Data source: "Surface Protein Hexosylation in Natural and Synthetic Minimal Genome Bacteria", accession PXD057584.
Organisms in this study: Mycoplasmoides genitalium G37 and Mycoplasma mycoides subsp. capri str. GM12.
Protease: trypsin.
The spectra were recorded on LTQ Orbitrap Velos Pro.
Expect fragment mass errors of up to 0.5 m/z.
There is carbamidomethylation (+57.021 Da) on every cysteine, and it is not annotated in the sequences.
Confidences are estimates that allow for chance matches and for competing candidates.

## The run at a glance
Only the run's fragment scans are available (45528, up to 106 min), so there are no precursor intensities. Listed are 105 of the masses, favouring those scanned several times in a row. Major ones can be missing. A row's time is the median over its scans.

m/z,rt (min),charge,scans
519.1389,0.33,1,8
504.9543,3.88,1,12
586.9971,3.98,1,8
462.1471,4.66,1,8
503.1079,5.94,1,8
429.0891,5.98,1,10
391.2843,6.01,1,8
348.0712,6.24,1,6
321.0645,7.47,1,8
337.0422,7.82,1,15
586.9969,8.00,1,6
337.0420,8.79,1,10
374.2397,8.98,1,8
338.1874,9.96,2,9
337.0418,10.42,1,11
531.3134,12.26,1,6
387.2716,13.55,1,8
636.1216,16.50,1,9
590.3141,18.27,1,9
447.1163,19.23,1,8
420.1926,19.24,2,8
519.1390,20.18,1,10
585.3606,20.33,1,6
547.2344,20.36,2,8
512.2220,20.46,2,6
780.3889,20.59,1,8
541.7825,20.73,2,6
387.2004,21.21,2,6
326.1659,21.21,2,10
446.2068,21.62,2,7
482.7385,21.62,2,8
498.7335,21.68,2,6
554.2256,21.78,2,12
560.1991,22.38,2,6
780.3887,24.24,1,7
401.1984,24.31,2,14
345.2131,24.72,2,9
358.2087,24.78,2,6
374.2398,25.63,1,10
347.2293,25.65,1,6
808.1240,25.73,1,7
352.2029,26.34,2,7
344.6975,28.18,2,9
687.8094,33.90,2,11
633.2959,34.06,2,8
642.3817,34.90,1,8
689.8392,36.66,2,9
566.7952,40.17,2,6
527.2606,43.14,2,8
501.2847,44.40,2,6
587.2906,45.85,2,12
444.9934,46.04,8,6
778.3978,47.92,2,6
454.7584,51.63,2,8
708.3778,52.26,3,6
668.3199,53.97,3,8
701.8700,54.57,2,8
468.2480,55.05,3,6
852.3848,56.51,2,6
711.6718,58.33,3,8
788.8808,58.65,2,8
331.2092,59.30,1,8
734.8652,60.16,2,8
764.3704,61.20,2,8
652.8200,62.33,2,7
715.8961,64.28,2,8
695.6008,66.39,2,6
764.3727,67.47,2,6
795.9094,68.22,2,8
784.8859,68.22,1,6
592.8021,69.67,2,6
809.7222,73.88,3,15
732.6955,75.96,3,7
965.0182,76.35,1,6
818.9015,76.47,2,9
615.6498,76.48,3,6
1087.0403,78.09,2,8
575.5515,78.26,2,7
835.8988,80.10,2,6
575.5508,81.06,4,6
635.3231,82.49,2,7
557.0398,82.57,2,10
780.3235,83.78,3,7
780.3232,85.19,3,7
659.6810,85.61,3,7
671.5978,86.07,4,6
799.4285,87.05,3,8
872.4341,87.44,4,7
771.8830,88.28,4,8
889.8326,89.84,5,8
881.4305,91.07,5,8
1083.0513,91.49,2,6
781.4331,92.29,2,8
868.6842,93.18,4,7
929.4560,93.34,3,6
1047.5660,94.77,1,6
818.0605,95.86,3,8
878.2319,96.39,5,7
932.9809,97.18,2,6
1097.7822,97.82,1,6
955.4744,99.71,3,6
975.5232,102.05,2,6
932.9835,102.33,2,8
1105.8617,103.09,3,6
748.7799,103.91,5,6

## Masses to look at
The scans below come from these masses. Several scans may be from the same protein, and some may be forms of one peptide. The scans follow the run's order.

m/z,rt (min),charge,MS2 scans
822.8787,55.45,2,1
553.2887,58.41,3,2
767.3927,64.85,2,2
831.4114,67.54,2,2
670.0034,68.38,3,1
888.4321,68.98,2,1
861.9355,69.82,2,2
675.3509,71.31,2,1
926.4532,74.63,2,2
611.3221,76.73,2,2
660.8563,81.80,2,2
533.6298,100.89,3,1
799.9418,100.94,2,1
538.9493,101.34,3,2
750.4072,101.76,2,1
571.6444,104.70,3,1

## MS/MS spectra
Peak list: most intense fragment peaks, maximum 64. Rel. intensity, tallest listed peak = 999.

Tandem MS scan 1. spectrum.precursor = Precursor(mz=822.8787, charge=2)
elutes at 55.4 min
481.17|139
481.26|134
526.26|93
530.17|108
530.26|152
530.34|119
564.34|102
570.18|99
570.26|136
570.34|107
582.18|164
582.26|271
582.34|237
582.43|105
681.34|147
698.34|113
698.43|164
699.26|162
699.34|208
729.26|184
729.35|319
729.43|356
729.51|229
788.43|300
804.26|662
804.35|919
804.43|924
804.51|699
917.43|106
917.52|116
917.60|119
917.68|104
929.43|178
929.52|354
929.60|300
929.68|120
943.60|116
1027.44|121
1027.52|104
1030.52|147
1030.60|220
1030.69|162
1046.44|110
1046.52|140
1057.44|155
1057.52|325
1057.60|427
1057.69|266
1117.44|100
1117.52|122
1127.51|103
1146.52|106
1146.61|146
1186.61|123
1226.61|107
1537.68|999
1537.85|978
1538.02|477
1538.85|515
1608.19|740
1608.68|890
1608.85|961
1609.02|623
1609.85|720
Likeliest peptide: ETNNEQLSFTYNGK (prob. 90%)
Protein: Lipo family protein (TS59_0255, A0AAE2EHW4, Mycoplasma mycoides)
Assigned peaks:
481.17|139 y4
481.26|134 n/a
526.26|93 n/a
530.17|108 n/a
530.26|152 n/a
530.34|119 n/a
564.34|102 y5-H2O
570.18|99 n/a
570.26|136 b5-H2O
570.34|107 n/a
582.18|164 n/a
582.26|271 y5
582.34|237 n/a
582.43|105 n/a
681.34|147 n/a
698.34|113 n/a
698.43|164 b6-H2O
699.26|162 n/a
699.34|208 b6-NH3
729.26|184 n/a
729.35|319 n/a
729.43|356 y6
729.51|229 n/a
788.43|300 n/a
804.26|662 n/a
804.35|919 n/a
804.43|924 n/a
804.51|699 n/a
917.43|106 n/a
917.52|116 n/a
917.60|119 n/a
917.68|104 n/a
929.43|178 n/a
929.52|354 y8
929.60|300 n/a
929.68|120 n/a
943.60|116 n/a
1027.44|121 n/a
1027.52|104 n/a
1030.52|147 n/a
1030.60|220 n/a
1030.69|162 n/a
1046.44|110 n/a
1046.52|140 b9-NH3
1057.44|155 n/a
1057.52|325 n/a
1057.60|427 y9
1057.69|266 n/a
1117.44|100 n/a
1117.52|122 n/a
1127.51|103 n/a
1146.52|106 n/a
1146.61|146 b10-H2O
1186.61|123 y10
1226.61|107 n/a
1537.68|999 n/a
1537.85|978 n/a
1538.02|477 n/a
1538.85|515 n/a
1608.19|740 n/a
1608.68|890 n/a
1608.85|961 n/a
1609.02|623 n/a
1609.85|720 n/a

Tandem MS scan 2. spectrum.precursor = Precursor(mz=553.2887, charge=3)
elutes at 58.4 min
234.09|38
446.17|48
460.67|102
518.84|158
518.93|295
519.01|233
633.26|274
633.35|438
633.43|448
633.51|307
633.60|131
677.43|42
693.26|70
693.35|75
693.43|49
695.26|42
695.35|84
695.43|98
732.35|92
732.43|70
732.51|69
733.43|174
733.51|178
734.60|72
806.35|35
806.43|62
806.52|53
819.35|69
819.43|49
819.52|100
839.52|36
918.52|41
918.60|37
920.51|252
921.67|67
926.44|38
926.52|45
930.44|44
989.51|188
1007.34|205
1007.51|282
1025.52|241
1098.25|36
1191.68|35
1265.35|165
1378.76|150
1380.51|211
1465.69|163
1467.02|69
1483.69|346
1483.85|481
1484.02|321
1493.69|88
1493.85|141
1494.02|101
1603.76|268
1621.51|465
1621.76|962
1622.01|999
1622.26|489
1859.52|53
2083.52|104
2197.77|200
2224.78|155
Likeliest peptide: SSGGLHGVGSSVTNALSK (prob. 90%)
Protein: DNA topoisomerase (ATP-hydrolyzing) (parE, A0AAE2JTB6, Mycoplasma mycoides)
Assigned peaks:
234.09|38 y2
446.17|48 n/a
460.67|102 n/a
518.84|158 n/a
518.93|295 n/a
519.01|233 n/a
633.26|274 n/a
633.35|438 n/a
633.43|448 y6
633.51|307 n/a
633.60|131 n/a
677.43|42 b8-H2O
693.26|70 n/a
693.35|75 n/a
693.43|49 n/a
695.26|42 n/a
695.35|84 n/a
695.43|98 b8
732.35|92 y7
732.43|70 n/a
732.51|69 n/a
733.43|174 n/a
733.51|178 y16-H2O²⁺
734.60|72 n/a
806.35|35 n/a
806.43|62 n/a
806.52|53 n/a
819.35|69 n/a
819.43|49 n/a
819.52|100 y8
839.52|36 b10
918.52|41 n/a
918.60|37 n/a
920.51|252 n/a
921.67|67 n/a
926.44|38 n/a
926.52|45 b11
930.44|44 n/a
989.51|188 n/a
1007.34|205 n/a
1007.51|282 b12-H2O
1025.52|241 b12
1098.25|36 n/a
1191.68|35 n/a
1265.35|165 n/a
1378.76|150 n/a
1380.51|211 n/a
1465.69|163 n/a
1467.02|69 n/a
1483.69|346 n/a
1483.85|481 y16
1484.02|321 n/a
1493.69|88 n/a
1493.85|141 b17-H2O
1494.02|101 n/a
1603.76|268 n/a
1621.51|465 n/a
1621.76|962 n/a
1622.01|999 n/a
1622.26|489 n/a
1859.52|53 n/a
2083.52|104 n/a
2197.77|200 n/a
2224.78|155 n/a

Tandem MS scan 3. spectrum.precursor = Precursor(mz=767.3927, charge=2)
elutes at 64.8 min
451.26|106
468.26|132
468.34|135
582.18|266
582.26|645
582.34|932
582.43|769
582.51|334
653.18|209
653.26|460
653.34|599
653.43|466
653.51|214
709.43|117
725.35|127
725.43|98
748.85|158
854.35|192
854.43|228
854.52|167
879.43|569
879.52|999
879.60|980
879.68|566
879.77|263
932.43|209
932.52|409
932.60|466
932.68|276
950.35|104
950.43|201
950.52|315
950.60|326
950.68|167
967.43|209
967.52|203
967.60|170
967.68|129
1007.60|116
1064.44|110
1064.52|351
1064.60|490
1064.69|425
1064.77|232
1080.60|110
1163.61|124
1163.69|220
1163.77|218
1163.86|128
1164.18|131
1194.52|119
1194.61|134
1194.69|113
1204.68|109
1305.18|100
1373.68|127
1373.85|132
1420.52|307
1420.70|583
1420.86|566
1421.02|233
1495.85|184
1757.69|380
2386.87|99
Likeliest peptide: IPENLIEYEGQTK (prob. 90%)
Protein: DNA topoisomerase (ATP-hydrolyzing) (parE, A0AAE2JTB6, Mycoplasma mycoides)
Assigned peaks:
451.26|106 n/a
468.26|132 n/a
468.34|135 n/a
582.18|266 n/a
582.26|645 n/a
582.34|932 n/a
582.43|769 n/a
582.51|334 n/a
653.18|209 n/a
653.26|460 n/a
653.34|599 n/a
653.43|466 n/a
653.51|214 y11-H2O²⁺
709.43|117 n/a
725.35|127 y6
725.43|98 n/a
748.85|158 n/a
854.35|192 n/a
854.43|228 y7
854.52|167 n/a
879.43|569 n/a
879.52|999 n/a
879.60|980 n/a
879.68|566 n/a
879.77|263 n/a
932.43|209 n/a
932.52|409 n/a
932.60|466 n/a
932.68|276 n/a
950.35|104 n/a
950.43|201 y8-NH3
950.52|315 n/a
950.60|326 n/a
950.68|167 n/a
967.43|209 y8
967.52|203 n/a
967.60|170 n/a
967.68|129 n/a
1007.60|116 n/a
1064.44|110 n/a
1064.52|351 n/a
1064.60|490 n/a
1064.69|425 n/a
1064.77|232 n/a
1080.60|110 y9
1163.61|124 n/a
1163.69|220 n/a
1163.77|218 n/a
1163.86|128 n/a
1164.18|131 n/a
1194.52|119 n/a
1194.61|134 y10
1194.69|113 n/a
1204.68|109 n/a
1305.18|100 n/a
1373.68|127 n/a
1373.85|132 n/a
1420.52|307 n/a
1420.70|583 y12
1420.86|566 n/a
1421.02|233 n/a
1495.85|184 n/a
1757.69|380 n/a
2386.87|99 n/a

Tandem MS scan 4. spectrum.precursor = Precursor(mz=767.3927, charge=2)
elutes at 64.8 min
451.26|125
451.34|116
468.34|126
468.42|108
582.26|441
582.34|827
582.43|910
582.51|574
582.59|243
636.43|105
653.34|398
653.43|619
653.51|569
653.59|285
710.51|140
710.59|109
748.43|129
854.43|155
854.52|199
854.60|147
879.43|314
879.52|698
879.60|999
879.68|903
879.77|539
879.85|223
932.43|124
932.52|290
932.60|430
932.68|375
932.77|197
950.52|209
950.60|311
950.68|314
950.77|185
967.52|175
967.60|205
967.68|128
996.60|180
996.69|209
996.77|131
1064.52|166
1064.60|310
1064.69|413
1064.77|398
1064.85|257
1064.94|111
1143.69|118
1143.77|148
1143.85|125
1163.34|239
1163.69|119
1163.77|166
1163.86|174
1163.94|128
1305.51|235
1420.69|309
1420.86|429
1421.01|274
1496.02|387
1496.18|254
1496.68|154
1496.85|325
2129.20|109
The same precursor as scan 3 and at about the same time. Recurring here: scan 3's y7, y8 and y12.
Likeliest peptide: IPENLIEYEGQTK (prob. 90%)
Protein: DNA topoisomerase (ATP-hydrolyzing) (parE, A0AAE2JTB6, Mycoplasma mycoides)
Assigned peaks:
451.26|125 n/a
451.34|116 n/a
468.34|126 n/a
468.42|108 n/a
582.26|441 n/a
582.34|827 n/a
582.43|910 n/a
582.51|574 n/a
582.59|243 n/a
636.43|105 n/a
653.34|398 n/a
653.43|619 n/a
653.51|569 n/a
653.59|285 n/a
710.51|140 n/a
710.59|109 n/a
748.43|129 n/a
854.43|155 n/a
854.52|199 y7
854.60|147 n/a
879.43|314 n/a
879.52|698 n/a
879.60|999 n/a
879.68|903 n/a
879.77|539 n/a
879.85|223 n/a
932.43|124 n/a
932.52|290 n/a
932.60|430 n/a
932.68|375 n/a
932.77|197 n/a
950.52|209 y8-NH3
950.60|311 n/a
950.68|314 n/a
950.77|185 n/a
967.52|175 n/a
967.60|205 y8
967.68|128 n/a
996.60|180 n/a
996.69|209 n/a
996.77|131 n/a
1064.52|166 n/a
1064.60|310 n/a
1064.69|413 n/a
1064.77|398 n/a
1064.85|257 n/a
1064.94|111 n/a
1143.69|118 n/a
1143.77|148 n/a
1143.85|125 n/a
1163.34|239 n/a
1163.69|119 n/a
1163.77|166 n/a
1163.86|174 n/a
1163.94|128 n/a
1305.51|235 n/a
1420.69|309 n/a
1420.86|429 y12
1421.01|274 n/a
1496.02|387 n/a
1496.18|254 n/a
1496.68|154 n/a
1496.85|325 n/a
2129.20|109 n/a

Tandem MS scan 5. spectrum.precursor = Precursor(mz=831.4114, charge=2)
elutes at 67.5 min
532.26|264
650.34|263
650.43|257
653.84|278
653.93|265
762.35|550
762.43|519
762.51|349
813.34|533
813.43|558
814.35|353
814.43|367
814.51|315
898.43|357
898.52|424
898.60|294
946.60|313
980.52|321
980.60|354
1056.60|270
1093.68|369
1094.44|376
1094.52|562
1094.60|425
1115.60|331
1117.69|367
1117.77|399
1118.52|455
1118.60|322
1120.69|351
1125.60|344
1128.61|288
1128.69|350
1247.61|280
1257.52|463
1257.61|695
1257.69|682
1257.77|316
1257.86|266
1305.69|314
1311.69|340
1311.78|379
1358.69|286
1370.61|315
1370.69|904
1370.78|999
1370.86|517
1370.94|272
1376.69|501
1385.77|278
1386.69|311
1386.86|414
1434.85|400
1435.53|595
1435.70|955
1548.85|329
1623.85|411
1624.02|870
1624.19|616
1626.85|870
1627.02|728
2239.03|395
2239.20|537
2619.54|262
Likeliest peptide: YQIYNSNEILYNK (prob. 85%) / something unlisted (prob. 15%)
Protein: Lipo family protein (TS59_0255, A0AAE2EHW4, Mycoplasma mycoides)
Assigned peaks:
532.26|264 n/a
650.34|263 y5
650.43|257 n/a
653.84|278 n/a
653.93|265 n/a
762.35|550 n/a
762.43|519 n/a
762.51|349 n/a
813.34|533 n/a
813.43|558 n/a
814.35|353 n/a
814.43|367 n/a
814.51|315 n/a
898.43|357 n/a
898.52|424 n/a
898.60|294 n/a
946.60|313 n/a
980.52|321 n/a
980.60|354 y8
1056.60|270 n/a
1093.68|369 n/a
1094.44|376 n/a
1094.52|562 y9
1094.60|425 n/a
1115.60|331 n/a
1117.69|367 n/a
1117.77|399 n/a
1118.52|455 n/a
1118.60|322 n/a
1120.69|351 n/a
1125.60|344 b9
1128.61|288 n/a
1128.69|350 n/a
1247.61|280 n/a
1257.52|463 n/a
1257.61|695 y10
1257.69|682 n/a
1257.77|316 n/a
1257.86|266 n/a
1305.69|314 n/a
1311.69|340 n/a
1311.78|379 n/a
1358.69|286 n/a
1370.61|315 n/a
1370.69|904 n/a
1370.78|999 y11
1370.86|517 n/a
1370.94|272 n/a
1376.69|501 n/a
1385.77|278 n/a
1386.69|311 n/a
1386.86|414 n/a
1434.85|400 n/a
1435.53|595 n/a
1435.70|955 n/a
1548.85|329 n/a
1623.85|411 n/a
1624.02|870 n/a
1624.19|616 n/a
1626.85|870 n/a
1627.02|728 n/a
2239.03|395 n/a
2239.20|537 n/a
2619.54|262 n/a

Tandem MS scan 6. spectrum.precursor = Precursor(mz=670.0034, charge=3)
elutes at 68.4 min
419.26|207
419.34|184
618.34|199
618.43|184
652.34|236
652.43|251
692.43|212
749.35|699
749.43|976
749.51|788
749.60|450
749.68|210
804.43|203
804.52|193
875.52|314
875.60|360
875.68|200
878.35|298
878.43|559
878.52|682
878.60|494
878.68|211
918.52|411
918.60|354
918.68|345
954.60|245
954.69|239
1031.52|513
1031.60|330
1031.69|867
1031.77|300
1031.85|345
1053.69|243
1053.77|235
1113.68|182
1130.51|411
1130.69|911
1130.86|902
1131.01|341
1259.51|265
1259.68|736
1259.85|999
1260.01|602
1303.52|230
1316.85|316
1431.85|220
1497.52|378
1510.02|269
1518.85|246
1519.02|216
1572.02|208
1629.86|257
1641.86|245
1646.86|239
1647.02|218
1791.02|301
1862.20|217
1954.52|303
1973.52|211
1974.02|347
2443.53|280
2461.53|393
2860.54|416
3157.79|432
Likeliest peptide: REINELYLVEGDSAGGSAK (prob. 99%)
Protein: DNA topoisomerase (ATP-hydrolyzing) (parE, A0AAE2JTB6, Mycoplasma mycoides)
Assigned peaks:
419.26|207 y5
419.34|184 n/a
618.34|199 y13-H2O²⁺
618.43|184 n/a
652.34|236 n/a
652.43|251 n/a
692.43|212 y8
749.35|699 n/a
749.43|976 y9
749.51|788 n/a
749.60|450 n/a
749.68|210 n/a
804.43|203 n/a
804.52|193 n/a
875.52|314 n/a
875.60|360 n/a
875.68|200 n/a
878.35|298 n/a
878.43|559 n/a
878.52|682 y10
878.60|494 n/a
878.68|211 n/a
918.52|411 b7
918.60|354 n/a
918.68|345 n/a
954.60|245 n/a
954.69|239 n/a
1031.52|513 n/a
1031.60|330 n/a
1031.69|867 b8
1031.77|300 n/a
1031.85|345 n/a
1053.69|243 n/a
1053.77|235 n/a
1113.68|182 b9-NH3
1130.51|411 n/a
1130.69|911 b9
1130.86|902 n/a
1131.01|341 n/a
1259.51|265 n/a
1259.68|736 n/a
1259.85|999 b10
1260.01|602 n/a
1303.52|230 n/a
1316.85|316 b11
1431.85|220 b12
1497.52|378 n/a
1510.02|269 n/a
1518.85|246 b13
1519.02|216 n/a
1572.02|208 b14-H2O
1629.86|257 b15-NH3
1641.86|245 n/a
1646.86|239 b15
1647.02|218 n/a
1791.02|301 b17
1862.20|217 b18
1954.52|303 n/a
1973.52|211 n/a
1974.02|347 n/a
2443.53|280 n/a
2461.53|393 n/a
2860.54|416 n/a
3157.79|432 n/a

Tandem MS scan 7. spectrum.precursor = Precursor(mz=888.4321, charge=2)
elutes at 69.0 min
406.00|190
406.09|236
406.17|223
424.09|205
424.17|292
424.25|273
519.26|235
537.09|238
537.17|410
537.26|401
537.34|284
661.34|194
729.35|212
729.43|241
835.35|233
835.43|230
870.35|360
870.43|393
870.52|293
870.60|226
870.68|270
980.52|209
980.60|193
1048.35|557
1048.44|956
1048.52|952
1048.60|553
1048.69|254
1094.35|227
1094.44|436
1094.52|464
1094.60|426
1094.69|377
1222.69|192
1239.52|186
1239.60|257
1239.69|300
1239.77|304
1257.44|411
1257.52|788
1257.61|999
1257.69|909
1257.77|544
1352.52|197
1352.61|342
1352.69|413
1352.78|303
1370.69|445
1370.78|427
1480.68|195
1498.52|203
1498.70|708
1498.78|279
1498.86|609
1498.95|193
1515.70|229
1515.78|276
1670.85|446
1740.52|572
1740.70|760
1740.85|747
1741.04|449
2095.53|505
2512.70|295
Against scan 5, the neutral mass is about 114.04 Da heavier. Recurring here: scan 5's y8, y9, y10 and y11. Shifted by that mass: that scan's b9 to 1239.77 (b10 here).
Likeliest peptide: NYQIYNSNEILYNK (prob. 99%)
Protein: Lipo family protein (TS59_0255, A0AAE2EHW4, Mycoplasma mycoides)
Assigned peaks:
406.00|190 n/a
406.09|236 b3
406.17|223 n/a
424.09|205 n/a
424.17|292 y3
424.25|273 n/a
519.26|235 b4
537.09|238 n/a
537.17|410 y4
537.26|401 n/a
537.34|284 n/a
661.34|194 n/a
729.35|212 n/a
729.43|241 n/a
835.35|233 n/a
835.43|230 n/a
870.35|360 n/a
870.43|393 n/a
870.52|293 n/a
870.60|226 n/a
870.68|270 n/a
980.52|209 y8
980.60|193 n/a
1048.35|557 n/a
1048.44|956 n/a
1048.52|952 n/a
1048.60|553 n/a
1048.69|254 n/a
1094.35|227 n/a
1094.44|436 n/a
1094.52|464 y9
1094.60|426 n/a
1094.69|377 n/a
1222.69|192 b10-NH3
1239.52|186 n/a
1239.60|257 n/a
1239.69|300 n/a
1239.77|304 b10
1257.44|411 n/a
1257.52|788 n/a
1257.61|999 y10
1257.69|909 n/a
1257.77|544 n/a
1352.52|197 n/a
1352.61|342 n/a
1352.69|413 b11
1352.78|303 n/a
1370.69|445 y11
1370.78|427 n/a
1480.68|195 y12-H2O
1498.52|203 n/a
1498.70|708 y12
1498.78|279 n/a
1498.86|609 n/a
1498.95|193 n/a
1515.70|229 n/a
1515.78|276 b12
1670.85|446 n/a
1740.52|572 n/a
1740.70|760 n/a
1740.85|747 n/a
1741.04|449 n/a
2095.53|505 n/a
2512.70|295 n/a

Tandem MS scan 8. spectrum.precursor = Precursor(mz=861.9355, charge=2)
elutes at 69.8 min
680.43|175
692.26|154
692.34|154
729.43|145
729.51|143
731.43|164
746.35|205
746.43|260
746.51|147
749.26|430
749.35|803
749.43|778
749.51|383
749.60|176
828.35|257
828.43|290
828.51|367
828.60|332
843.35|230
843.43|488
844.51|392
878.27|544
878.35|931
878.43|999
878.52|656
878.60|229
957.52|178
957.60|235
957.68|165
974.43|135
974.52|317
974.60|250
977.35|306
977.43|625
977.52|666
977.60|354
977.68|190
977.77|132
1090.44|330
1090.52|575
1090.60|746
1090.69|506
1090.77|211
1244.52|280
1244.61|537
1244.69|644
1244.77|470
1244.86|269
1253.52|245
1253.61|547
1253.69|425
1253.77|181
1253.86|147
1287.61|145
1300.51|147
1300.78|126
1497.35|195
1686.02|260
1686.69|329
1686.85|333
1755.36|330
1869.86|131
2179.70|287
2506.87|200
Against scan 6, this peptide measures about 285.13 Da lighter. Shared peaks include scan 6's y8, y9 and y10. Shifted by that mass: scan 6's b8 to 746.43 (b6 here), b10 to 974.52 (b8 here).
Likeliest peptide: INELYLVEGDSAGGSAK (prob. 90%)
Protein: DNA topoisomerase (ATP-hydrolyzing) (parE, A0AAE2JTB6, Mycoplasma mycoides)
Assigned peaks:
680.43|175 n/a
692.26|154 n/a
692.34|154 y8
729.43|145 b6-NH3
729.51|143 n/a
731.43|164 y9-H2O
746.35|205 n/a
746.43|260 b6
746.51|147 n/a
749.26|430 n/a
749.35|803 y9
749.43|778 n/a
749.51|383 n/a
749.60|176 n/a
828.35|257 n/a
828.43|290 n/a
828.51|367 b7-NH3
828.60|332 n/a
843.35|230 n/a
843.43|488 n/a
844.51|392 n/a
878.27|544 n/a
878.35|931 n/a
878.43|999 y10
878.52|656 n/a
878.60|229 n/a
957.52|178 n/a
957.60|235 b8-NH3
957.68|165 n/a
974.43|135 n/a
974.52|317 b8
974.60|250 n/a
977.35|306 n/a
977.43|625 n/a
977.52|666 y11
977.60|354 n/a
977.68|190 n/a
977.77|132 n/a
1090.44|330 n/a
1090.52|575 n/a
1090.60|746 y12
1090.69|506 n/a
1090.77|211 n/a
1244.52|280 n/a
1244.61|537 n/a
1244.69|644 n/a
1244.77|470 n/a
1244.86|269 n/a
1253.52|245 n/a
1253.61|547 y13
1253.69|425 n/a
1253.77|181 n/a
1253.86|147 n/a
1287.61|145 b12-NH3
1300.51|147 n/a
1300.78|126 n/a
1497.35|195 n/a
1686.02|260 n/a
1686.69|329 n/a
1686.85|333 n/a
1755.36|330 n/a
1869.86|131 n/a
2179.70|287 n/a
2506.87|200 n/a

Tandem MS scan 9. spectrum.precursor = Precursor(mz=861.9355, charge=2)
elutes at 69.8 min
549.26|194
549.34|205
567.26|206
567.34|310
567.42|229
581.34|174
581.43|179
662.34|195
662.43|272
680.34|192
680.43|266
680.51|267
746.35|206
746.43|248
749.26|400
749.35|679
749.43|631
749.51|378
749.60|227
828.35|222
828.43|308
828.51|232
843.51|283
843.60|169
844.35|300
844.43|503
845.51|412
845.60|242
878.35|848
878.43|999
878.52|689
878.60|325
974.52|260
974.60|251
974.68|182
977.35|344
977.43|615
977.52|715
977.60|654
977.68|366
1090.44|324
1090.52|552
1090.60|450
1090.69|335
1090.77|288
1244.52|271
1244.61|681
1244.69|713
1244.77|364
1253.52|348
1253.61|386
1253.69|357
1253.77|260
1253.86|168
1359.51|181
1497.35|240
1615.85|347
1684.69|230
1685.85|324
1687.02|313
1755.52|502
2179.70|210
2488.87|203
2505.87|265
The same precursor as scan 8 and at about the same time. The peaks in common include scan 8's b6, b8, y9, y10, y11, y12 and y13.
Likeliest peptide: INELYLVEGDSAGGSAK (prob. 85%) / something unlisted (prob. 15%)
Protein: DNA topoisomerase (ATP-hydrolyzing) (parE, A0AAE2JTB6, Mycoplasma mycoides)
Assigned peaks:
549.26|194 n/a
549.34|205 n/a
567.26|206 n/a
567.34|310 n/a
567.42|229 n/a
581.34|174 n/a
581.43|179 n/a
662.34|195 n/a
662.43|272 n/a
680.34|192 n/a
680.43|266 n/a
680.51|267 n/a
746.35|206 n/a
746.43|248 b6
749.26|400 n/a
749.35|679 y9
749.43|631 n/a
749.51|378 n/a
749.60|227 n/a
828.35|222 n/a
828.43|308 b7-NH3
828.51|232 n/a
843.51|283 n/a
843.60|169 n/a
844.35|300 n/a
844.43|503 n/a
845.51|412 n/a
845.60|242 n/a
878.35|848 n/a
878.43|999 y10
878.52|689 n/a
878.60|325 n/a
974.52|260 b8
974.60|251 n/a
974.68|182 n/a
977.35|344 n/a
977.43|615 n/a
977.52|715 y11
977.60|654 n/a
977.68|366 n/a
1090.44|324 n/a
1090.52|552 y12
1090.60|450 n/a
1090.69|335 n/a
1090.77|288 n/a
1244.52|271 n/a
1244.61|681 n/a
1244.69|713 n/a
1244.77|364 n/a
1253.52|348 n/a
1253.61|386 y13
1253.69|357 n/a
1253.77|260 n/a
1253.86|168 n/a
1359.51|181 n/a
1497.35|240 n/a
1615.85|347 n/a
1684.69|230 n/a
1685.85|324 n/a
1687.02|313 n/a
1755.52|502 n/a
2179.70|210 n/a
2488.87|203 n/a
2505.87|265 n/a

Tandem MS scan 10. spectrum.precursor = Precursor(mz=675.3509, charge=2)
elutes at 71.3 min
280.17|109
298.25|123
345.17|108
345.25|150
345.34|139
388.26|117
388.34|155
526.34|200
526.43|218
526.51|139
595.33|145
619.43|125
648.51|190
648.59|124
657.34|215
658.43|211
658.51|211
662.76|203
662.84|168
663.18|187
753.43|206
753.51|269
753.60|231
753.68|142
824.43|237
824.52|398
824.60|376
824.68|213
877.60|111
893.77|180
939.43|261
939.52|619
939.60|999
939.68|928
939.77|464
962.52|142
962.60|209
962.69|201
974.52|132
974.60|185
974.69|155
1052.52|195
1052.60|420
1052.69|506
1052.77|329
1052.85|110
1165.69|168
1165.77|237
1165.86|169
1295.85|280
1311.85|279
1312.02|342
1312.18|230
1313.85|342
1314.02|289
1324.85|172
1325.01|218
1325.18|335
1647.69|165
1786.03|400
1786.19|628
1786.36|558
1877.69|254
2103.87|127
Likeliest peptide: PSLIDASYDLGAK (prob. 90%)
Protein: Lipo family protein (TS59_0255, A0AAE2EHW4, Mycoplasma mycoides)
Assigned peaks:
280.17|109 b3-H2O
298.25|123 b3
345.17|108 n/a
345.25|150 n/a
345.34|139 n/a
388.26|117 n/a
388.34|155 y4
526.34|200 n/a
526.43|218 b5
526.51|139 n/a
595.33|145 n/a
619.43|125 n/a
648.51|190 y6-H2O
648.59|124 n/a
657.34|215 n/a
658.43|211 n/a
658.51|211 n/a
662.76|203 n/a
662.84|168 n/a
663.18|187 n/a
753.43|206 n/a
753.51|269 y7
753.60|231 n/a
753.68|142 n/a
824.43|237 n/a
824.52|398 y8
824.60|376 n/a
824.68|213 n/a
877.60|111 n/a
893.77|180 n/a
939.43|261 n/a
939.52|619 n/a
939.60|999 y9
939.68|928 n/a
939.77|464 n/a
962.52|142 n/a
962.60|209 b9
962.69|201 n/a
974.52|132 n/a
974.60|185 n/a
974.69|155 n/a
1052.52|195 n/a
1052.60|420 n/a
1052.69|506 y10
1052.77|329 n/a
1052.85|110 n/a
1165.69|168 n/a
1165.77|237 y11
1165.86|169 n/a
1295.85|280 n/a
1311.85|279 n/a
1312.02|342 n/a
1312.18|230 n/a
1313.85|342 n/a
1314.02|289 n/a
1324.85|172 n/a
1325.01|218 n/a
1325.18|335 n/a
1647.69|165 n/a
1786.03|400 n/a
1786.19|628 n/a
1786.36|558 n/a
1877.69|254 n/a
2103.87|127 n/a

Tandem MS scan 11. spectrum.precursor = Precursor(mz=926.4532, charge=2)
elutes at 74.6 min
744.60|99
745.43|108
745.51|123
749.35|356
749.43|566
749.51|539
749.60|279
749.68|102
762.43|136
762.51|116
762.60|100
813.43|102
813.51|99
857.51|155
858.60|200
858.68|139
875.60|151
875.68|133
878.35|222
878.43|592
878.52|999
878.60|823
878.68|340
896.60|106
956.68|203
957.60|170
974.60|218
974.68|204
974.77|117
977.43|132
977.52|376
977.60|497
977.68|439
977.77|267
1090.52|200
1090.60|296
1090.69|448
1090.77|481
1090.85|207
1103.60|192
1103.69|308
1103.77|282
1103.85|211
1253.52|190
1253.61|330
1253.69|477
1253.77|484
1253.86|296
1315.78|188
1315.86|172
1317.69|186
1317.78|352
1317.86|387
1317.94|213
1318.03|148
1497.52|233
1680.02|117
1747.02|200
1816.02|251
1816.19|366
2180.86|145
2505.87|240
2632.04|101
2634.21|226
Compared with scan 8, the neutral mass is about 129.04 Da heavier. Recurring here: that scan's y9, y10, y11, y12 and y13. Shifted by that mass: scan 8's b6 to 875.60 (b7 here), b8 to 1103.69 (b9 here).
Likeliest peptide: EINELYLVEGDSAGGSAK (prob. 90%)
Protein: DNA topoisomerase (ATP-hydrolyzing) (parE, A0AAE2JTB6, Mycoplasma mycoides)
Assigned peaks:
744.60|99 b6-H2O
745.43|108 n/a
745.51|123 b6-NH3
749.35|356 n/a
749.43|566 y9
749.51|539 n/a
749.60|279 n/a
749.68|102 n/a
762.43|136 b6
762.51|116 n/a
762.60|100 n/a
813.43|102 n/a
813.51|99 n/a
857.51|155 b7-H2O
858.60|200 b7-NH3
858.68|139 n/a
875.60|151 b7
875.68|133 n/a
878.35|222 n/a
878.43|592 n/a
878.52|999 y10
878.60|823 n/a
878.68|340 n/a
896.60|106 n/a
956.68|203 b8-H2O
957.60|170 n/a
974.60|218 b8
974.68|204 n/a
974.77|117 n/a
977.43|132 n/a
977.52|376 n/a
977.60|497 y11
977.68|439 n/a
977.77|267 n/a
1090.52|200 n/a
1090.60|296 n/a
1090.69|448 n/a
1090.77|481 y12
1090.85|207 n/a
1103.60|192 n/a
1103.69|308 b9
1103.77|282 n/a
1103.85|211 n/a
1253.52|190 n/a
1253.61|330 n/a
1253.69|477 n/a
1253.77|484 y13
1253.86|296 n/a
1315.78|188 n/a
1315.86|172 n/a
1317.69|186 n/a
1317.78|352 n/a
1317.86|387 n/a
1317.94|213 n/a
1318.03|148 n/a
1497.52|233 n/a
1680.02|117 n/a
1747.02|200 n/a
1816.02|251 n/a
1816.19|366 n/a
2180.86|145 n/a
2505.87|240 n/a
2632.04|101 n/a
2634.21|226 n/a

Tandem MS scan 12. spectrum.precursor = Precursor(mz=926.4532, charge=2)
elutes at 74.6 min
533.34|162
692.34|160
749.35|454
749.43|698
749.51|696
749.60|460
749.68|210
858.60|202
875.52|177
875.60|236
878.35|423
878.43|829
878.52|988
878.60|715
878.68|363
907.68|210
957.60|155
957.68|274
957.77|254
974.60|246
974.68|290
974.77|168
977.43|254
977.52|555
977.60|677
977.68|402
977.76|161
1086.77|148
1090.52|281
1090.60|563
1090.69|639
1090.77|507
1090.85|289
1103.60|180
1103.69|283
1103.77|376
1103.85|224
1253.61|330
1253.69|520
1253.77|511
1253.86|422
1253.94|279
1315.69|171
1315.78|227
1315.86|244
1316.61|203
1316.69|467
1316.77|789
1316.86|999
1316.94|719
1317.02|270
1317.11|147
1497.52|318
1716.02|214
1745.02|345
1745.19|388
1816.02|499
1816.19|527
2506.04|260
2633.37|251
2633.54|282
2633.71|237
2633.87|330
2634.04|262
Same precursor as scan 11 and at about the same time. Recurring here: that scan's b7, b8, b9, y9, y10, y11, y12 and y13.
Likeliest peptide: EINELYLVEGDSAGGSAK (prob. 90%)
Protein: DNA topoisomerase (ATP-hydrolyzing) (parE, A0AAE2JTB6, Mycoplasma mycoides)
Assigned peaks:
533.34|162 n/a
692.34|160 y8
749.35|454 n/a
749.43|698 y9
749.51|696 n/a
749.60|460 n/a
749.68|210 n/a
858.60|202 b7-NH3
875.52|177 n/a
875.60|236 b7
878.35|423 n/a
878.43|829 n/a
878.52|988 y10
878.60|715 n/a
878.68|363 n/a
907.68|210 n/a
957.60|155 n/a
957.68|274 b8-NH3
957.77|254 n/a
974.60|246 n/a
974.68|290 b8
974.77|168 n/a
977.43|254 n/a
977.52|555 n/a
977.60|677 y11
977.68|402 n/a
977.76|161 n/a
1086.77|148 b9-NH3
1090.52|281 n/a
1090.60|563 n/a
1090.69|639 y12
1090.77|507 n/a
1090.85|289 n/a
1103.60|180 n/a
1103.69|283 n/a
1103.77|376 b9
1103.85|224 n/a
1253.61|330 n/a
1253.69|520 y13
1253.77|511 n/a
1253.86|422 n/a
1253.94|279 n/a
1315.69|171 n/a
1315.78|227 n/a
1315.86|244 n/a
1316.61|203 n/a
1316.69|467 n/a
1316.77|789 n/a
1316.86|999 n/a
1316.94|719 n/a
1317.02|270 n/a
1317.11|147 n/a
1497.52|318 n/a
1716.02|214 n/a
1745.02|345 n/a
1745.19|388 n/a
1816.02|499 n/a
1816.19|527 n/a
2506.04|260 n/a
2633.37|251 n/a
2633.54|282 n/a
2633.71|237 n/a
2633.87|330 n/a
2634.04|262 n/a

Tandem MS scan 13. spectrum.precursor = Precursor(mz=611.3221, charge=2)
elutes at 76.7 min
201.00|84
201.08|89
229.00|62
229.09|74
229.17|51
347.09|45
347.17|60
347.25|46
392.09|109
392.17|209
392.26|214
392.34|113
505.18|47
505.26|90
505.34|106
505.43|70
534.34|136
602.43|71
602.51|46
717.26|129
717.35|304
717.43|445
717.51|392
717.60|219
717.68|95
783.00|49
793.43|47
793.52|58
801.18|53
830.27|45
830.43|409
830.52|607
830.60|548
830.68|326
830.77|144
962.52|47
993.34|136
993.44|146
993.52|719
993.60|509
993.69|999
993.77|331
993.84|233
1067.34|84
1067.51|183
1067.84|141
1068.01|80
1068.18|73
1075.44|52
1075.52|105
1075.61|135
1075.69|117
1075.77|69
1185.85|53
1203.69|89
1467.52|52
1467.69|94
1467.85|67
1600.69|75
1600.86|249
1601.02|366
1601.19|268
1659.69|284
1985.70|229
Likeliest peptide: DLYLDDNLIK (prob. 90%)
Protein: Phenylalanine--tRNA ligase beta subunit (pheT, Q6MT18, Mycoplasma mycoides)
Assigned peaks:
201.00|84 n/a
201.08|89 a2
229.00|62 n/a
229.09|74 b2
229.17|51 n/a
347.09|45 n/a
347.17|60 n/a
347.25|46 n/a
392.09|109 n/a
392.17|209 n/a
392.26|214 b3
392.34|113 n/a
505.18|47 n/a
505.26|90 n/a
505.34|106 b4
505.43|70 n/a
534.34|136 n/a
602.43|71 n/a
602.51|46 n/a
717.26|129 n/a
717.35|304 n/a
717.43|445 y6
717.51|392 n/a
717.60|219 n/a
717.68|95 n/a
783.00|49 n/a
793.43|47 n/a
793.52|58 n/a
801.18|53 n/a
830.27|45 n/a
830.43|409 n/a
830.52|607 y7
830.60|548 n/a
830.68|326 n/a
830.77|144 n/a
962.52|47 b8
993.34|136 n/a
993.44|146 n/a
993.52|719 n/a
993.60|509 n/a
993.69|999 y8
993.77|331 n/a
993.84|233 n/a
1067.34|84 n/a
1067.51|183 n/a
1067.84|141 n/a
1068.01|80 n/a
1068.18|73 n/a
1075.44|52 n/a
1075.52|105 n/a
1075.61|135 b9
1075.69|117 n/a
1075.77|69 n/a
1185.85|53 n/a
1203.69|89 n/a
1467.52|52 n/a
1467.69|94 n/a
1467.85|67 n/a
1600.69|75 n/a
1600.86|249 n/a
1601.02|366 n/a
1601.19|268 n/a
1659.69|284 n/a
1985.70|229 n/a

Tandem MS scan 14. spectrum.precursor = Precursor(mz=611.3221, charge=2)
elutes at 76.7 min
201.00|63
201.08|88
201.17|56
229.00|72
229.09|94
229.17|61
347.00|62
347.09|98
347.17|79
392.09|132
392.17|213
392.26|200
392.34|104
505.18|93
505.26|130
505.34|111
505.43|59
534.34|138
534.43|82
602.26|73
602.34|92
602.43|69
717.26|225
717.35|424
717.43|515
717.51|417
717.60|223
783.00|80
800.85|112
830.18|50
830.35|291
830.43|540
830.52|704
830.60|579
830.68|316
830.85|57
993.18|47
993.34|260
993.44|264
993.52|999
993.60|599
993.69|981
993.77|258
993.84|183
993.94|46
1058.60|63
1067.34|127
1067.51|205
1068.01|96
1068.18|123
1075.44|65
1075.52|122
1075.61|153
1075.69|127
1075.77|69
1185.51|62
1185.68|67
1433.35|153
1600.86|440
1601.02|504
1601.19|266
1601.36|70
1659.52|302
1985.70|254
The same precursor as scan 13 and at about the same time. The peaks in common include scan 13's b2, b3, b4, b9, y6, y7 and y8.
Likeliest peptide: DLYLDDNLIK (prob. 99%)
Protein: Phenylalanine--tRNA ligase beta subunit (pheT, Q6MT18, Mycoplasma mycoides)
Assigned peaks:
201.00|63 n/a
201.08|88 a2
201.17|56 n/a
229.00|72 n/a
229.09|94 b2
229.17|61 n/a
347.00|62 n/a
347.09|98 n/a
347.17|79 n/a
392.09|132 n/a
392.17|213 b3
392.26|200 n/a
392.34|104 n/a
505.18|93 n/a
505.26|130 b4
505.34|111 n/a
505.43|59 n/a
534.34|138 n/a
534.43|82 n/a
602.26|73 n/a
602.34|92 n/a
602.43|69 n/a
717.26|225 n/a
717.35|424 n/a
717.43|515 y6
717.51|417 n/a
717.60|223 n/a
783.00|80 n/a
800.85|112 n/a
830.18|50 n/a
830.35|291 n/a
830.43|540 n/a
830.52|704 y7
830.60|579 n/a
830.68|316 n/a
830.85|57 n/a
993.18|47 n/a
993.34|260 n/a
993.44|264 n/a
993.52|999 y8
993.60|599 n/a
993.69|981 n/a
993.77|258 n/a
993.84|183 n/a
993.94|46 n/a
1058.60|63 b9-NH3
1067.34|127 n/a
1067.51|205 n/a
1068.01|96 n/a
1068.18|123 n/a
1075.44|65 n/a
1075.52|122 n/a
1075.61|153 b9
1075.69|127 n/a
1075.77|69 n/a
1185.51|62 n/a
1185.68|67 n/a
1433.35|153 n/a
1600.86|440 n/a
1601.02|504 n/a
1601.19|266 n/a
1601.36|70 n/a
1659.52|302 n/a
1985.70|254 n/a

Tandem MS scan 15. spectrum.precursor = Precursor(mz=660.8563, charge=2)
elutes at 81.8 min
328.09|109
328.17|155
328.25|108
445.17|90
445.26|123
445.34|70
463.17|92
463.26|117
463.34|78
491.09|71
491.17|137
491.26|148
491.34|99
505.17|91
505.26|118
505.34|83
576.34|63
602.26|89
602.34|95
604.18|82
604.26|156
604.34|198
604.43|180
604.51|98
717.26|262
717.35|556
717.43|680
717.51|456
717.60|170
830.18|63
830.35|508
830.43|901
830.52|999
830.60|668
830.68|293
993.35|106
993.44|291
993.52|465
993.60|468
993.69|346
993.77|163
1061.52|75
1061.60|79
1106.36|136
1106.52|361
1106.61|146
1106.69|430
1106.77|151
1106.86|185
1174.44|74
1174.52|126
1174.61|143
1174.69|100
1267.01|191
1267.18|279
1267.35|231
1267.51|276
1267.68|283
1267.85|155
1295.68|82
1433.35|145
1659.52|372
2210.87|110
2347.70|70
Against scan 13, this peptide measures about 99.07 Da heavier. The peaks in common include that scan's y6, y7 and y8. Moved by the same mass: that scan's b2 to 328.17 (b3 here), b3 to 491.26 (b4 here), b4 to 604.34 (b5 here), b8 to 1061.60 (b9 here), b9 to 1174.61 (b10 here).
Likeliest peptide: VDLYLDDNLIK (prob. 99%)
Protein: Phenylalanine--tRNA ligase beta subunit (pheT, Q6MT18, Mycoplasma mycoides)
Assigned peaks:
328.09|109 n/a
328.17|155 b3
328.25|108 n/a
445.17|90 n/a
445.26|123 n/a
445.34|70 n/a
463.17|92 n/a
463.26|117 a4
463.34|78 n/a
491.09|71 n/a
491.17|137 n/a
491.26|148 b4
491.34|99 n/a
505.17|91 n/a
505.26|118 n/a
505.34|83 n/a
576.34|63 a5
602.26|89 n/a
602.34|95 y5
604.18|82 n/a
604.26|156 n/a
604.34|198 b5
604.43|180 n/a
604.51|98 n/a
717.26|262 n/a
717.35|556 n/a
717.43|680 y6
717.51|456 n/a
717.60|170 n/a
830.18|63 n/a
830.35|508 n/a
830.43|901 n/a
830.52|999 y7
830.60|668 n/a
830.68|293 n/a
993.35|106 n/a
993.44|291 n/a
993.52|465 n/a
993.60|468 y8
993.69|346 n/a
993.77|163 n/a
1061.52|75 n/a
1061.60|79 b9
1106.36|136 n/a
1106.52|361 n/a
1106.61|146 n/a
1106.69|430 y9
1106.77|151 n/a
1106.86|185 n/a
1174.44|74 n/a
1174.52|126 n/a
1174.61|143 b10
1174.69|100 n/a
1267.01|191 n/a
1267.18|279 n/a
1267.35|231 n/a
1267.51|276 n/a
1267.68|283 n/a
1267.85|155 n/a
1295.68|82 n/a
1433.35|145 n/a
1659.52|372 n/a
2210.87|110 n/a
2347.70|70 n/a

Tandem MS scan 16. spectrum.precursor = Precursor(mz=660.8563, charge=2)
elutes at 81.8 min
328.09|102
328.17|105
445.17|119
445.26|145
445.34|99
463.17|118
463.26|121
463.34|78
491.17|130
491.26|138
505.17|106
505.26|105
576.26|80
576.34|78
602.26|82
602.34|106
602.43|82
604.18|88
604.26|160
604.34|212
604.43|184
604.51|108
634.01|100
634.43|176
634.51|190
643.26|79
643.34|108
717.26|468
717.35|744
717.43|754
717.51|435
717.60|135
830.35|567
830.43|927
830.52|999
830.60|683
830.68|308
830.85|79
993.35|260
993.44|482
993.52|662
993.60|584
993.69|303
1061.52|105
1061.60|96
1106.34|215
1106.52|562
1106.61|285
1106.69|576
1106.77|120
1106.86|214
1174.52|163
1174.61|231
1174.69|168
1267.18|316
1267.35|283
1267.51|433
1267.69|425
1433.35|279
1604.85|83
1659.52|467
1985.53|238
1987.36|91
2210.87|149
The same precursor as scan 15 and at about the same time. The peaks in common include that scan's b5, b9, b10, y5, y6, y7, y8 and y9.
Likeliest peptide: VDLYLDDNLIK (prob. 99%)
Protein: Phenylalanine--tRNA ligase beta subunit (pheT, Q6MT18, Mycoplasma mycoides)
Assigned peaks:
328.09|102 n/a
328.17|105 b3
445.17|119 n/a
445.26|145 n/a
445.34|99 n/a
463.17|118 n/a
463.26|121 a4
463.34|78 n/a
491.17|130 n/a
491.26|138 b4
505.17|106 n/a
505.26|105 n/a
576.26|80 a5
576.34|78 n/a
602.26|82 n/a
602.34|106 y5
602.43|82 n/a
604.18|88 n/a
604.26|160 n/a
604.34|212 b5
604.43|184 n/a
604.51|108 n/a
634.01|100 n/a
634.43|176 n/a
634.51|190 n/a
643.26|79 n/a
643.34|108 n/a
717.26|468 n/a
717.35|744 n/a
717.43|754 y6
717.51|435 n/a
717.60|135 n/a
830.35|567 n/a
830.43|927 n/a
830.52|999 y7
830.60|683 n/a
830.68|308 n/a
830.85|79 n/a
993.35|260 n/a
993.44|482 n/a
993.52|662 y8
993.60|584 n/a
993.69|303 n/a
1061.52|105 b9
1061.60|96 n/a
1106.34|215 n/a
1106.52|562 n/a
1106.61|285 n/a
1106.69|576 y9
1106.77|120 n/a
1106.86|214 n/a
1174.52|163 n/a
1174.61|231 b10
1174.69|168 n/a
1267.18|316 n/a
1267.35|283 n/a
1267.51|433 n/a
1267.69|425 n/a
1433.35|279 n/a
1604.85|83 n/a
1659.52|467 n/a
1985.53|238 n/a
1987.36|91 n/a
2210.87|149 n/a

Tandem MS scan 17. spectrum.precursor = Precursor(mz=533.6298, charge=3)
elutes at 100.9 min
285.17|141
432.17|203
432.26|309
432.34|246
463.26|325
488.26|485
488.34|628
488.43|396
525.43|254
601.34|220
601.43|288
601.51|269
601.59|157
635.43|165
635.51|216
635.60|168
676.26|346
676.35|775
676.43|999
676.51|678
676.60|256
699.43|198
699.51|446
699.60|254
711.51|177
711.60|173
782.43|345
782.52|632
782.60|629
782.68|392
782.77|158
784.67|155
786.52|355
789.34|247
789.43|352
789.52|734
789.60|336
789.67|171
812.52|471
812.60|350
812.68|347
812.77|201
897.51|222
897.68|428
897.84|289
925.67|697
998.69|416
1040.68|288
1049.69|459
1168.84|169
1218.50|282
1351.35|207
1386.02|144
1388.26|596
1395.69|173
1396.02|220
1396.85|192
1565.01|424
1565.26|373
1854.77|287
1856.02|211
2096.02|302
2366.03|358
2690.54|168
Likeliest peptide: EEIQSIINAIGAGVGK (prob. 45%) / something unlisted (prob. 55%)
Protein: DNA topoisomerase (ATP-hydrolyzing) (parE, A0AAE2JTB6, Mycoplasma mycoides), if the peptide is right
Assigned peaks:
285.17|141 y3-H2O
432.17|203 n/a
432.26|309 n/a
432.34|246 n/a
463.26|325 n/a
488.26|485 n/a
488.34|628 y6
488.43|396 n/a
525.43|254 n/a
601.34|220 n/a
601.43|288 y7
601.51|269 n/a
601.59|157 n/a
635.43|165 n/a
635.51|216 n/a
635.60|168 n/a
676.26|346 n/a
676.35|775 n/a
676.43|999 n/a
676.51|678 n/a
676.60|256 n/a
699.43|198 n/a
699.51|446 n/a
699.60|254 n/a
711.51|177 n/a
711.60|173 n/a
782.43|345 n/a
782.52|632 n/a
782.60|629 n/a
782.68|392 n/a
782.77|158 n/a
784.67|155 n/a
786.52|355 y9
789.34|247 n/a
789.43|352 n/a
789.52|734 n/a
789.60|336 n/a
789.67|171 n/a
812.52|471 n/a
812.60|350 n/a
812.68|347 n/a
812.77|201 n/a
897.51|222 n/a
897.68|428 n/a
897.84|289 n/a
925.67|697 n/a
998.69|416 b9
1040.68|288 n/a
1049.69|459 n/a
1168.84|169 b11
1218.50|282 n/a
1351.35|207 n/a
1386.02|144 n/a
1388.26|596 n/a
1395.69|173 n/a
1396.02|220 b14
1396.85|192 b14+i
1565.01|424 n/a
1565.26|373 n/a
1854.77|287 n/a
1856.02|211 n/a
2096.02|302 n/a
2366.03|358 n/a
2690.54|168 n/a

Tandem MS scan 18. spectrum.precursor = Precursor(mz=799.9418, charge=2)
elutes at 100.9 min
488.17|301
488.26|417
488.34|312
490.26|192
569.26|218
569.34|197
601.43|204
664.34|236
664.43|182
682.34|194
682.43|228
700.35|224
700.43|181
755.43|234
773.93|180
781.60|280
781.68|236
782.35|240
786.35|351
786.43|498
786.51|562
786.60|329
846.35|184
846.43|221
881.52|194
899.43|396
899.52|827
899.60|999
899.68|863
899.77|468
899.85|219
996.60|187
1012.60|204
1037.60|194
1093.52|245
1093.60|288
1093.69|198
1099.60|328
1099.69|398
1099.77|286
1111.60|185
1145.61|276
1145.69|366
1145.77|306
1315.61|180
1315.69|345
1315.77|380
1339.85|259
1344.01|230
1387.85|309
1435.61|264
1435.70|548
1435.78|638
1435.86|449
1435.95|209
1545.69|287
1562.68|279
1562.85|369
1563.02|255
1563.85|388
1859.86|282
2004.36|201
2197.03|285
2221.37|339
Likeliest peptide: EEIQSIINAIGAGVGK (prob. 90%)
Protein: DNA topoisomerase (ATP-hydrolyzing) (parE, A0AAE2JTB6, Mycoplasma mycoides)
Assigned peaks:
488.17|301 n/a
488.26|417 y6
488.34|312 n/a
490.26|192 n/a
569.26|218 b5-H2O
569.34|197 n/a
601.43|204 y7
664.34|236 n/a
664.43|182 n/a
682.34|194 n/a
682.43|228 b6-H2O
700.35|224 b6
700.43|181 n/a
755.43|234 n/a
773.93|180 n/a
781.60|280 n/a
781.68|236 n/a
782.35|240 n/a
786.35|351 n/a
786.43|498 n/a
786.51|562 y9
786.60|329 n/a
846.35|184 n/a
846.43|221 n/a
881.52|194 y10-H2O
899.43|396 n/a
899.52|827 n/a
899.60|999 y10
899.68|863 n/a
899.77|468 n/a
899.85|219 n/a
996.60|187 n/a
1012.60|204 y11
1037.60|194 n/a
1093.52|245 n/a
1093.60|288 b10-H2O
1093.69|198 n/a
1099.60|328 n/a
1099.69|398 y12
1099.77|286 n/a
1111.60|185 b10
1145.61|276 n/a
1145.69|366 n/a
1145.77|306 n/a
1315.61|180 n/a
1315.69|345 n/a
1315.77|380 n/a
1339.85|259 n/a
1344.01|230 n/a
1387.85|309 n/a
1435.61|264 n/a
1435.70|548 n/a
1435.78|638 b15-NH3
1435.86|449 n/a
1435.95|209 n/a
1545.69|287 n/a
1562.68|279 n/a
1562.85|369 n/a
1563.02|255 n/a
1563.85|388 n/a
1859.86|282 n/a
2004.36|201 n/a
2197.03|285 n/a
2221.37|339 n/a

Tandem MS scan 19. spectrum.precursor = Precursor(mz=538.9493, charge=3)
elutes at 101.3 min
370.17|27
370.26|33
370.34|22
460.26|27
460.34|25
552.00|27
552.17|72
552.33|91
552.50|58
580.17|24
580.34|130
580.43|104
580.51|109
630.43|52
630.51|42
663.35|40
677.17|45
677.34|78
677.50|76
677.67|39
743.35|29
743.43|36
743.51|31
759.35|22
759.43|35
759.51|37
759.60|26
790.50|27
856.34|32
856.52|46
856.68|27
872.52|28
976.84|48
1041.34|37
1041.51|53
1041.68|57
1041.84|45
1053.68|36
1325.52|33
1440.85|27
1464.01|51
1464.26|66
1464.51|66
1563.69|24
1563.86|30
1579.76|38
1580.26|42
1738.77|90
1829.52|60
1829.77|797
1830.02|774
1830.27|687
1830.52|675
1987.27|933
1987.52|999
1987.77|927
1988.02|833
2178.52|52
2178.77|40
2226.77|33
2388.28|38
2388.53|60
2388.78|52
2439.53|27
Likeliest peptide: not identified

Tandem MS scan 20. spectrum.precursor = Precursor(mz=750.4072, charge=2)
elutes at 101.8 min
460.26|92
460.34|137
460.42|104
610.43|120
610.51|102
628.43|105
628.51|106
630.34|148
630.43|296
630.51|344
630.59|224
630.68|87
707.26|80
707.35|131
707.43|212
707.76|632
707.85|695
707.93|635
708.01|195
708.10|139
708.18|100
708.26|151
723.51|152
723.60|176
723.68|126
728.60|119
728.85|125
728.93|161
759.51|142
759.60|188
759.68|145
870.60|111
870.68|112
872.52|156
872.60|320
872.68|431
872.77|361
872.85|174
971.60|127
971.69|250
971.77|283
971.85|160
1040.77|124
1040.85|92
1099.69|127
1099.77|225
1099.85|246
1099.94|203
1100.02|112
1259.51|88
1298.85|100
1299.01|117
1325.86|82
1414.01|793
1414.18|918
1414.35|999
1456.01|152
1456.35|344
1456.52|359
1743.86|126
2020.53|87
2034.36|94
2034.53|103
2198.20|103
Likeliest peptide: ESAIQVLEGLDAVR (prob. 90%)
Protein: DNA topoisomerase (ATP-hydrolyzing) (parE, A0AAE2JTB6, Mycoplasma mycoides)
Assigned peaks:
460.26|92 n/a
460.34|137 y4
460.42|104 n/a
610.43|120 b6-H2O
610.51|102 n/a
628.43|105 n/a
628.51|106 b6
630.34|148 n/a
630.43|296 n/a
630.51|344 y6
630.59|224 n/a
630.68|87 n/a
707.26|80 n/a
707.35|131 n/a
707.43|212 n/a
707.76|632 n/a
707.85|695 n/a
707.93|635 n/a
708.01|195 n/a
708.10|139 n/a
708.18|100 n/a
708.26|151 n/a
723.51|152 n/a
723.60|176 b7-H2O
723.68|126 n/a
728.60|119 n/a
728.85|125 n/a
728.93|161 n/a
759.51|142 n/a
759.60|188 y7
759.68|145 n/a
870.60|111 n/a
870.68|112 b8
872.52|156 n/a
872.60|320 n/a
872.68|431 y8
872.77|361 n/a
872.85|174 n/a
971.60|127 n/a
971.69|250 n/a
971.77|283 y9
971.85|160 n/a
1040.77|124 b10
1040.85|92 n/a
1099.69|127 n/a
1099.77|225 n/a
1099.85|246 y10
1099.94|203 n/a
1100.02|112 n/a
1259.51|88 n/a
1298.85|100 n/a
1299.01|117 n/a
1325.86|82 b13
1414.01|793 n/a
1414.18|918 n/a
1414.35|999 n/a
1456.01|152 n/a
1456.35|344 n/a
1456.52|359 n/a
1743.86|126 n/a
2020.53|87 n/a
2034.36|94 n/a
2034.53|103 n/a
2198.20|103 n/a

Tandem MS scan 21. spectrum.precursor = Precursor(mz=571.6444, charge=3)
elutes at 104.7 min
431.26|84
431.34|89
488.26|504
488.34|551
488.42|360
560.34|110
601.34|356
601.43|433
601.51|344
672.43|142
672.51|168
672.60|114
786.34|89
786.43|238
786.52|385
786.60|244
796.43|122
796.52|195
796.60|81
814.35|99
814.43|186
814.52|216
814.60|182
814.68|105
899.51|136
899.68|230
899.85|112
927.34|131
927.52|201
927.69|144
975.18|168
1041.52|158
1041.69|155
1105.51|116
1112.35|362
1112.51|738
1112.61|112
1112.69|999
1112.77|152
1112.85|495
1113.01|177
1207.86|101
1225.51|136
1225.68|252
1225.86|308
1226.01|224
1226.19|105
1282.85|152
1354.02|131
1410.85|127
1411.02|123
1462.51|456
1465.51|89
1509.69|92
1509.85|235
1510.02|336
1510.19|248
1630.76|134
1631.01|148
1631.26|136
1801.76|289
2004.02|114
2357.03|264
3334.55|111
Against scan 18, this peptide measures about 114.04 Da heavier. The peaks in common include that scan's y6, y7, y9 and y10. Moved by the same mass: that scan's b6 to 814.52 (b7 here), b10 to 1225.86 (b11 here).
Likeliest peptide: NEEIQSIINAIGAGVGK (prob. 99%)
Protein: DNA topoisomerase (ATP-hydrolyzing) (parE, A0AAE2JTB6, Mycoplasma mycoides)
Assigned peaks:
431.26|84 n/a
431.34|89 y5
488.26|504 n/a
488.34|551 y6
488.42|360 n/a
560.34|110 n/a
601.34|356 n/a
601.43|433 y7
601.51|344 n/a
672.43|142 n/a
672.51|168 y8
672.60|114 n/a
786.34|89 n/a
786.43|238 n/a
786.52|385 y9
786.60|244 n/a
796.43|122 n/a
796.52|195 b7-H2O
796.60|81 n/a
814.35|99 n/a
814.43|186 n/a
814.52|216 b7
814.60|182 n/a
814.68|105 n/a
899.51|136 n/a
899.68|230 y10
899.85|112 n/a
927.34|131 n/a
927.52|201 b8
927.69|144 n/a
975.18|168 n/a
1041.52|158 b9
1041.69|155 n/a
1105.51|116 n/a
1112.35|362 n/a
1112.51|738 n/a
1112.61|112 n/a
1112.69|999 b10
1112.77|152 n/a
1112.85|495 n/a
1113.01|177 n/a
1207.86|101 b11-H2O
1225.51|136 n/a
1225.68|252 n/a
1225.86|308 b11
1226.01|224 n/a
1226.19|105 n/a
1282.85|152 b12
1354.02|131 b13
1410.85|127 b14
1411.02|123 n/a
1462.51|456 n/a
1465.51|89 n/a
1509.69|92 n/a
1509.85|235 n/a
1510.02|336 b15
1510.19|248 n/a
1630.76|134 n/a
1631.01|148 n/a
1631.26|136 n/a
1801.76|289 n/a
2004.02|114 n/a
2357.03|264 n/a
3334.55|111 n/a

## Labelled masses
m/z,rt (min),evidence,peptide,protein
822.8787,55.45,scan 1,ETNNEQLSFTYNGK,Lipo family protein (A0AAE2EHW4)
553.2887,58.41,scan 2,SSGGLHGVGSSVTNALSK,parE
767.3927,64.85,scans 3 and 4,IPENLIEYEGQTK,parE
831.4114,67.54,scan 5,YQIYNSNEILYNK,Lipo family protein (A0AAE2EHW4)
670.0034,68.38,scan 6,REINELYLVEGDSAGGSAK,parE
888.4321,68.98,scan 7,NYQIYNSNEILYNK,Lipo family protein (A0AAE2EHW4)
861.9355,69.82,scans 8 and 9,INELYLVEGDSAGGSAK,parE
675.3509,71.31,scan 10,PSLIDASYDLGAK,Lipo family protein (A0AAE2EHW4)
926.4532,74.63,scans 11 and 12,EINELYLVEGDSAGGSAK,parE
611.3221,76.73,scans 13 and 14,DLYLDDNLIK,pheT
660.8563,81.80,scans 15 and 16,VDLYLDDNLIK,pheT
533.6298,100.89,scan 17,EEIQSIINAIGAGVGK (only a guess),"parE, if the peptide is right"
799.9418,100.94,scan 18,EEIQSIINAIGAGVGK,parE
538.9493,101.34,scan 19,unknown,-
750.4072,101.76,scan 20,ESAIQVLEGLDAVR,parE
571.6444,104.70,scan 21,NEEIQSIINAIGAGVGK,parE

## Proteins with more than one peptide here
- Scans 1, 5, 7 and 10: 4 peptides of Lipo family protein (TS59_0255, A0AAE2EHW4, Mycoplasma mycoides). These scans cover residues 155-167, 632-645 and 1013-1026 of its 1042 residues.
- Scans 2, 3, 4, 6, 8, 9, 11, 12, 18, 20 and 21: 8 peptides of DNA topoisomerase (ATP-hydrolyzing) (parE, A0AAE2JTB6, Mycoplasma mycoides). These scans cover residues 9-22, 111-128, 325-337, 417-435 and 466-482 of its 643 residues. Scan 17 may belong here too.
- Scans 13, 14, 15 and 16: 2 peptides of Phenylalanine--tRNA ligase beta subunit (pheT, Q6MT18, Mycoplasma mycoides). These scans cover residues 741-751 of its 794 residues.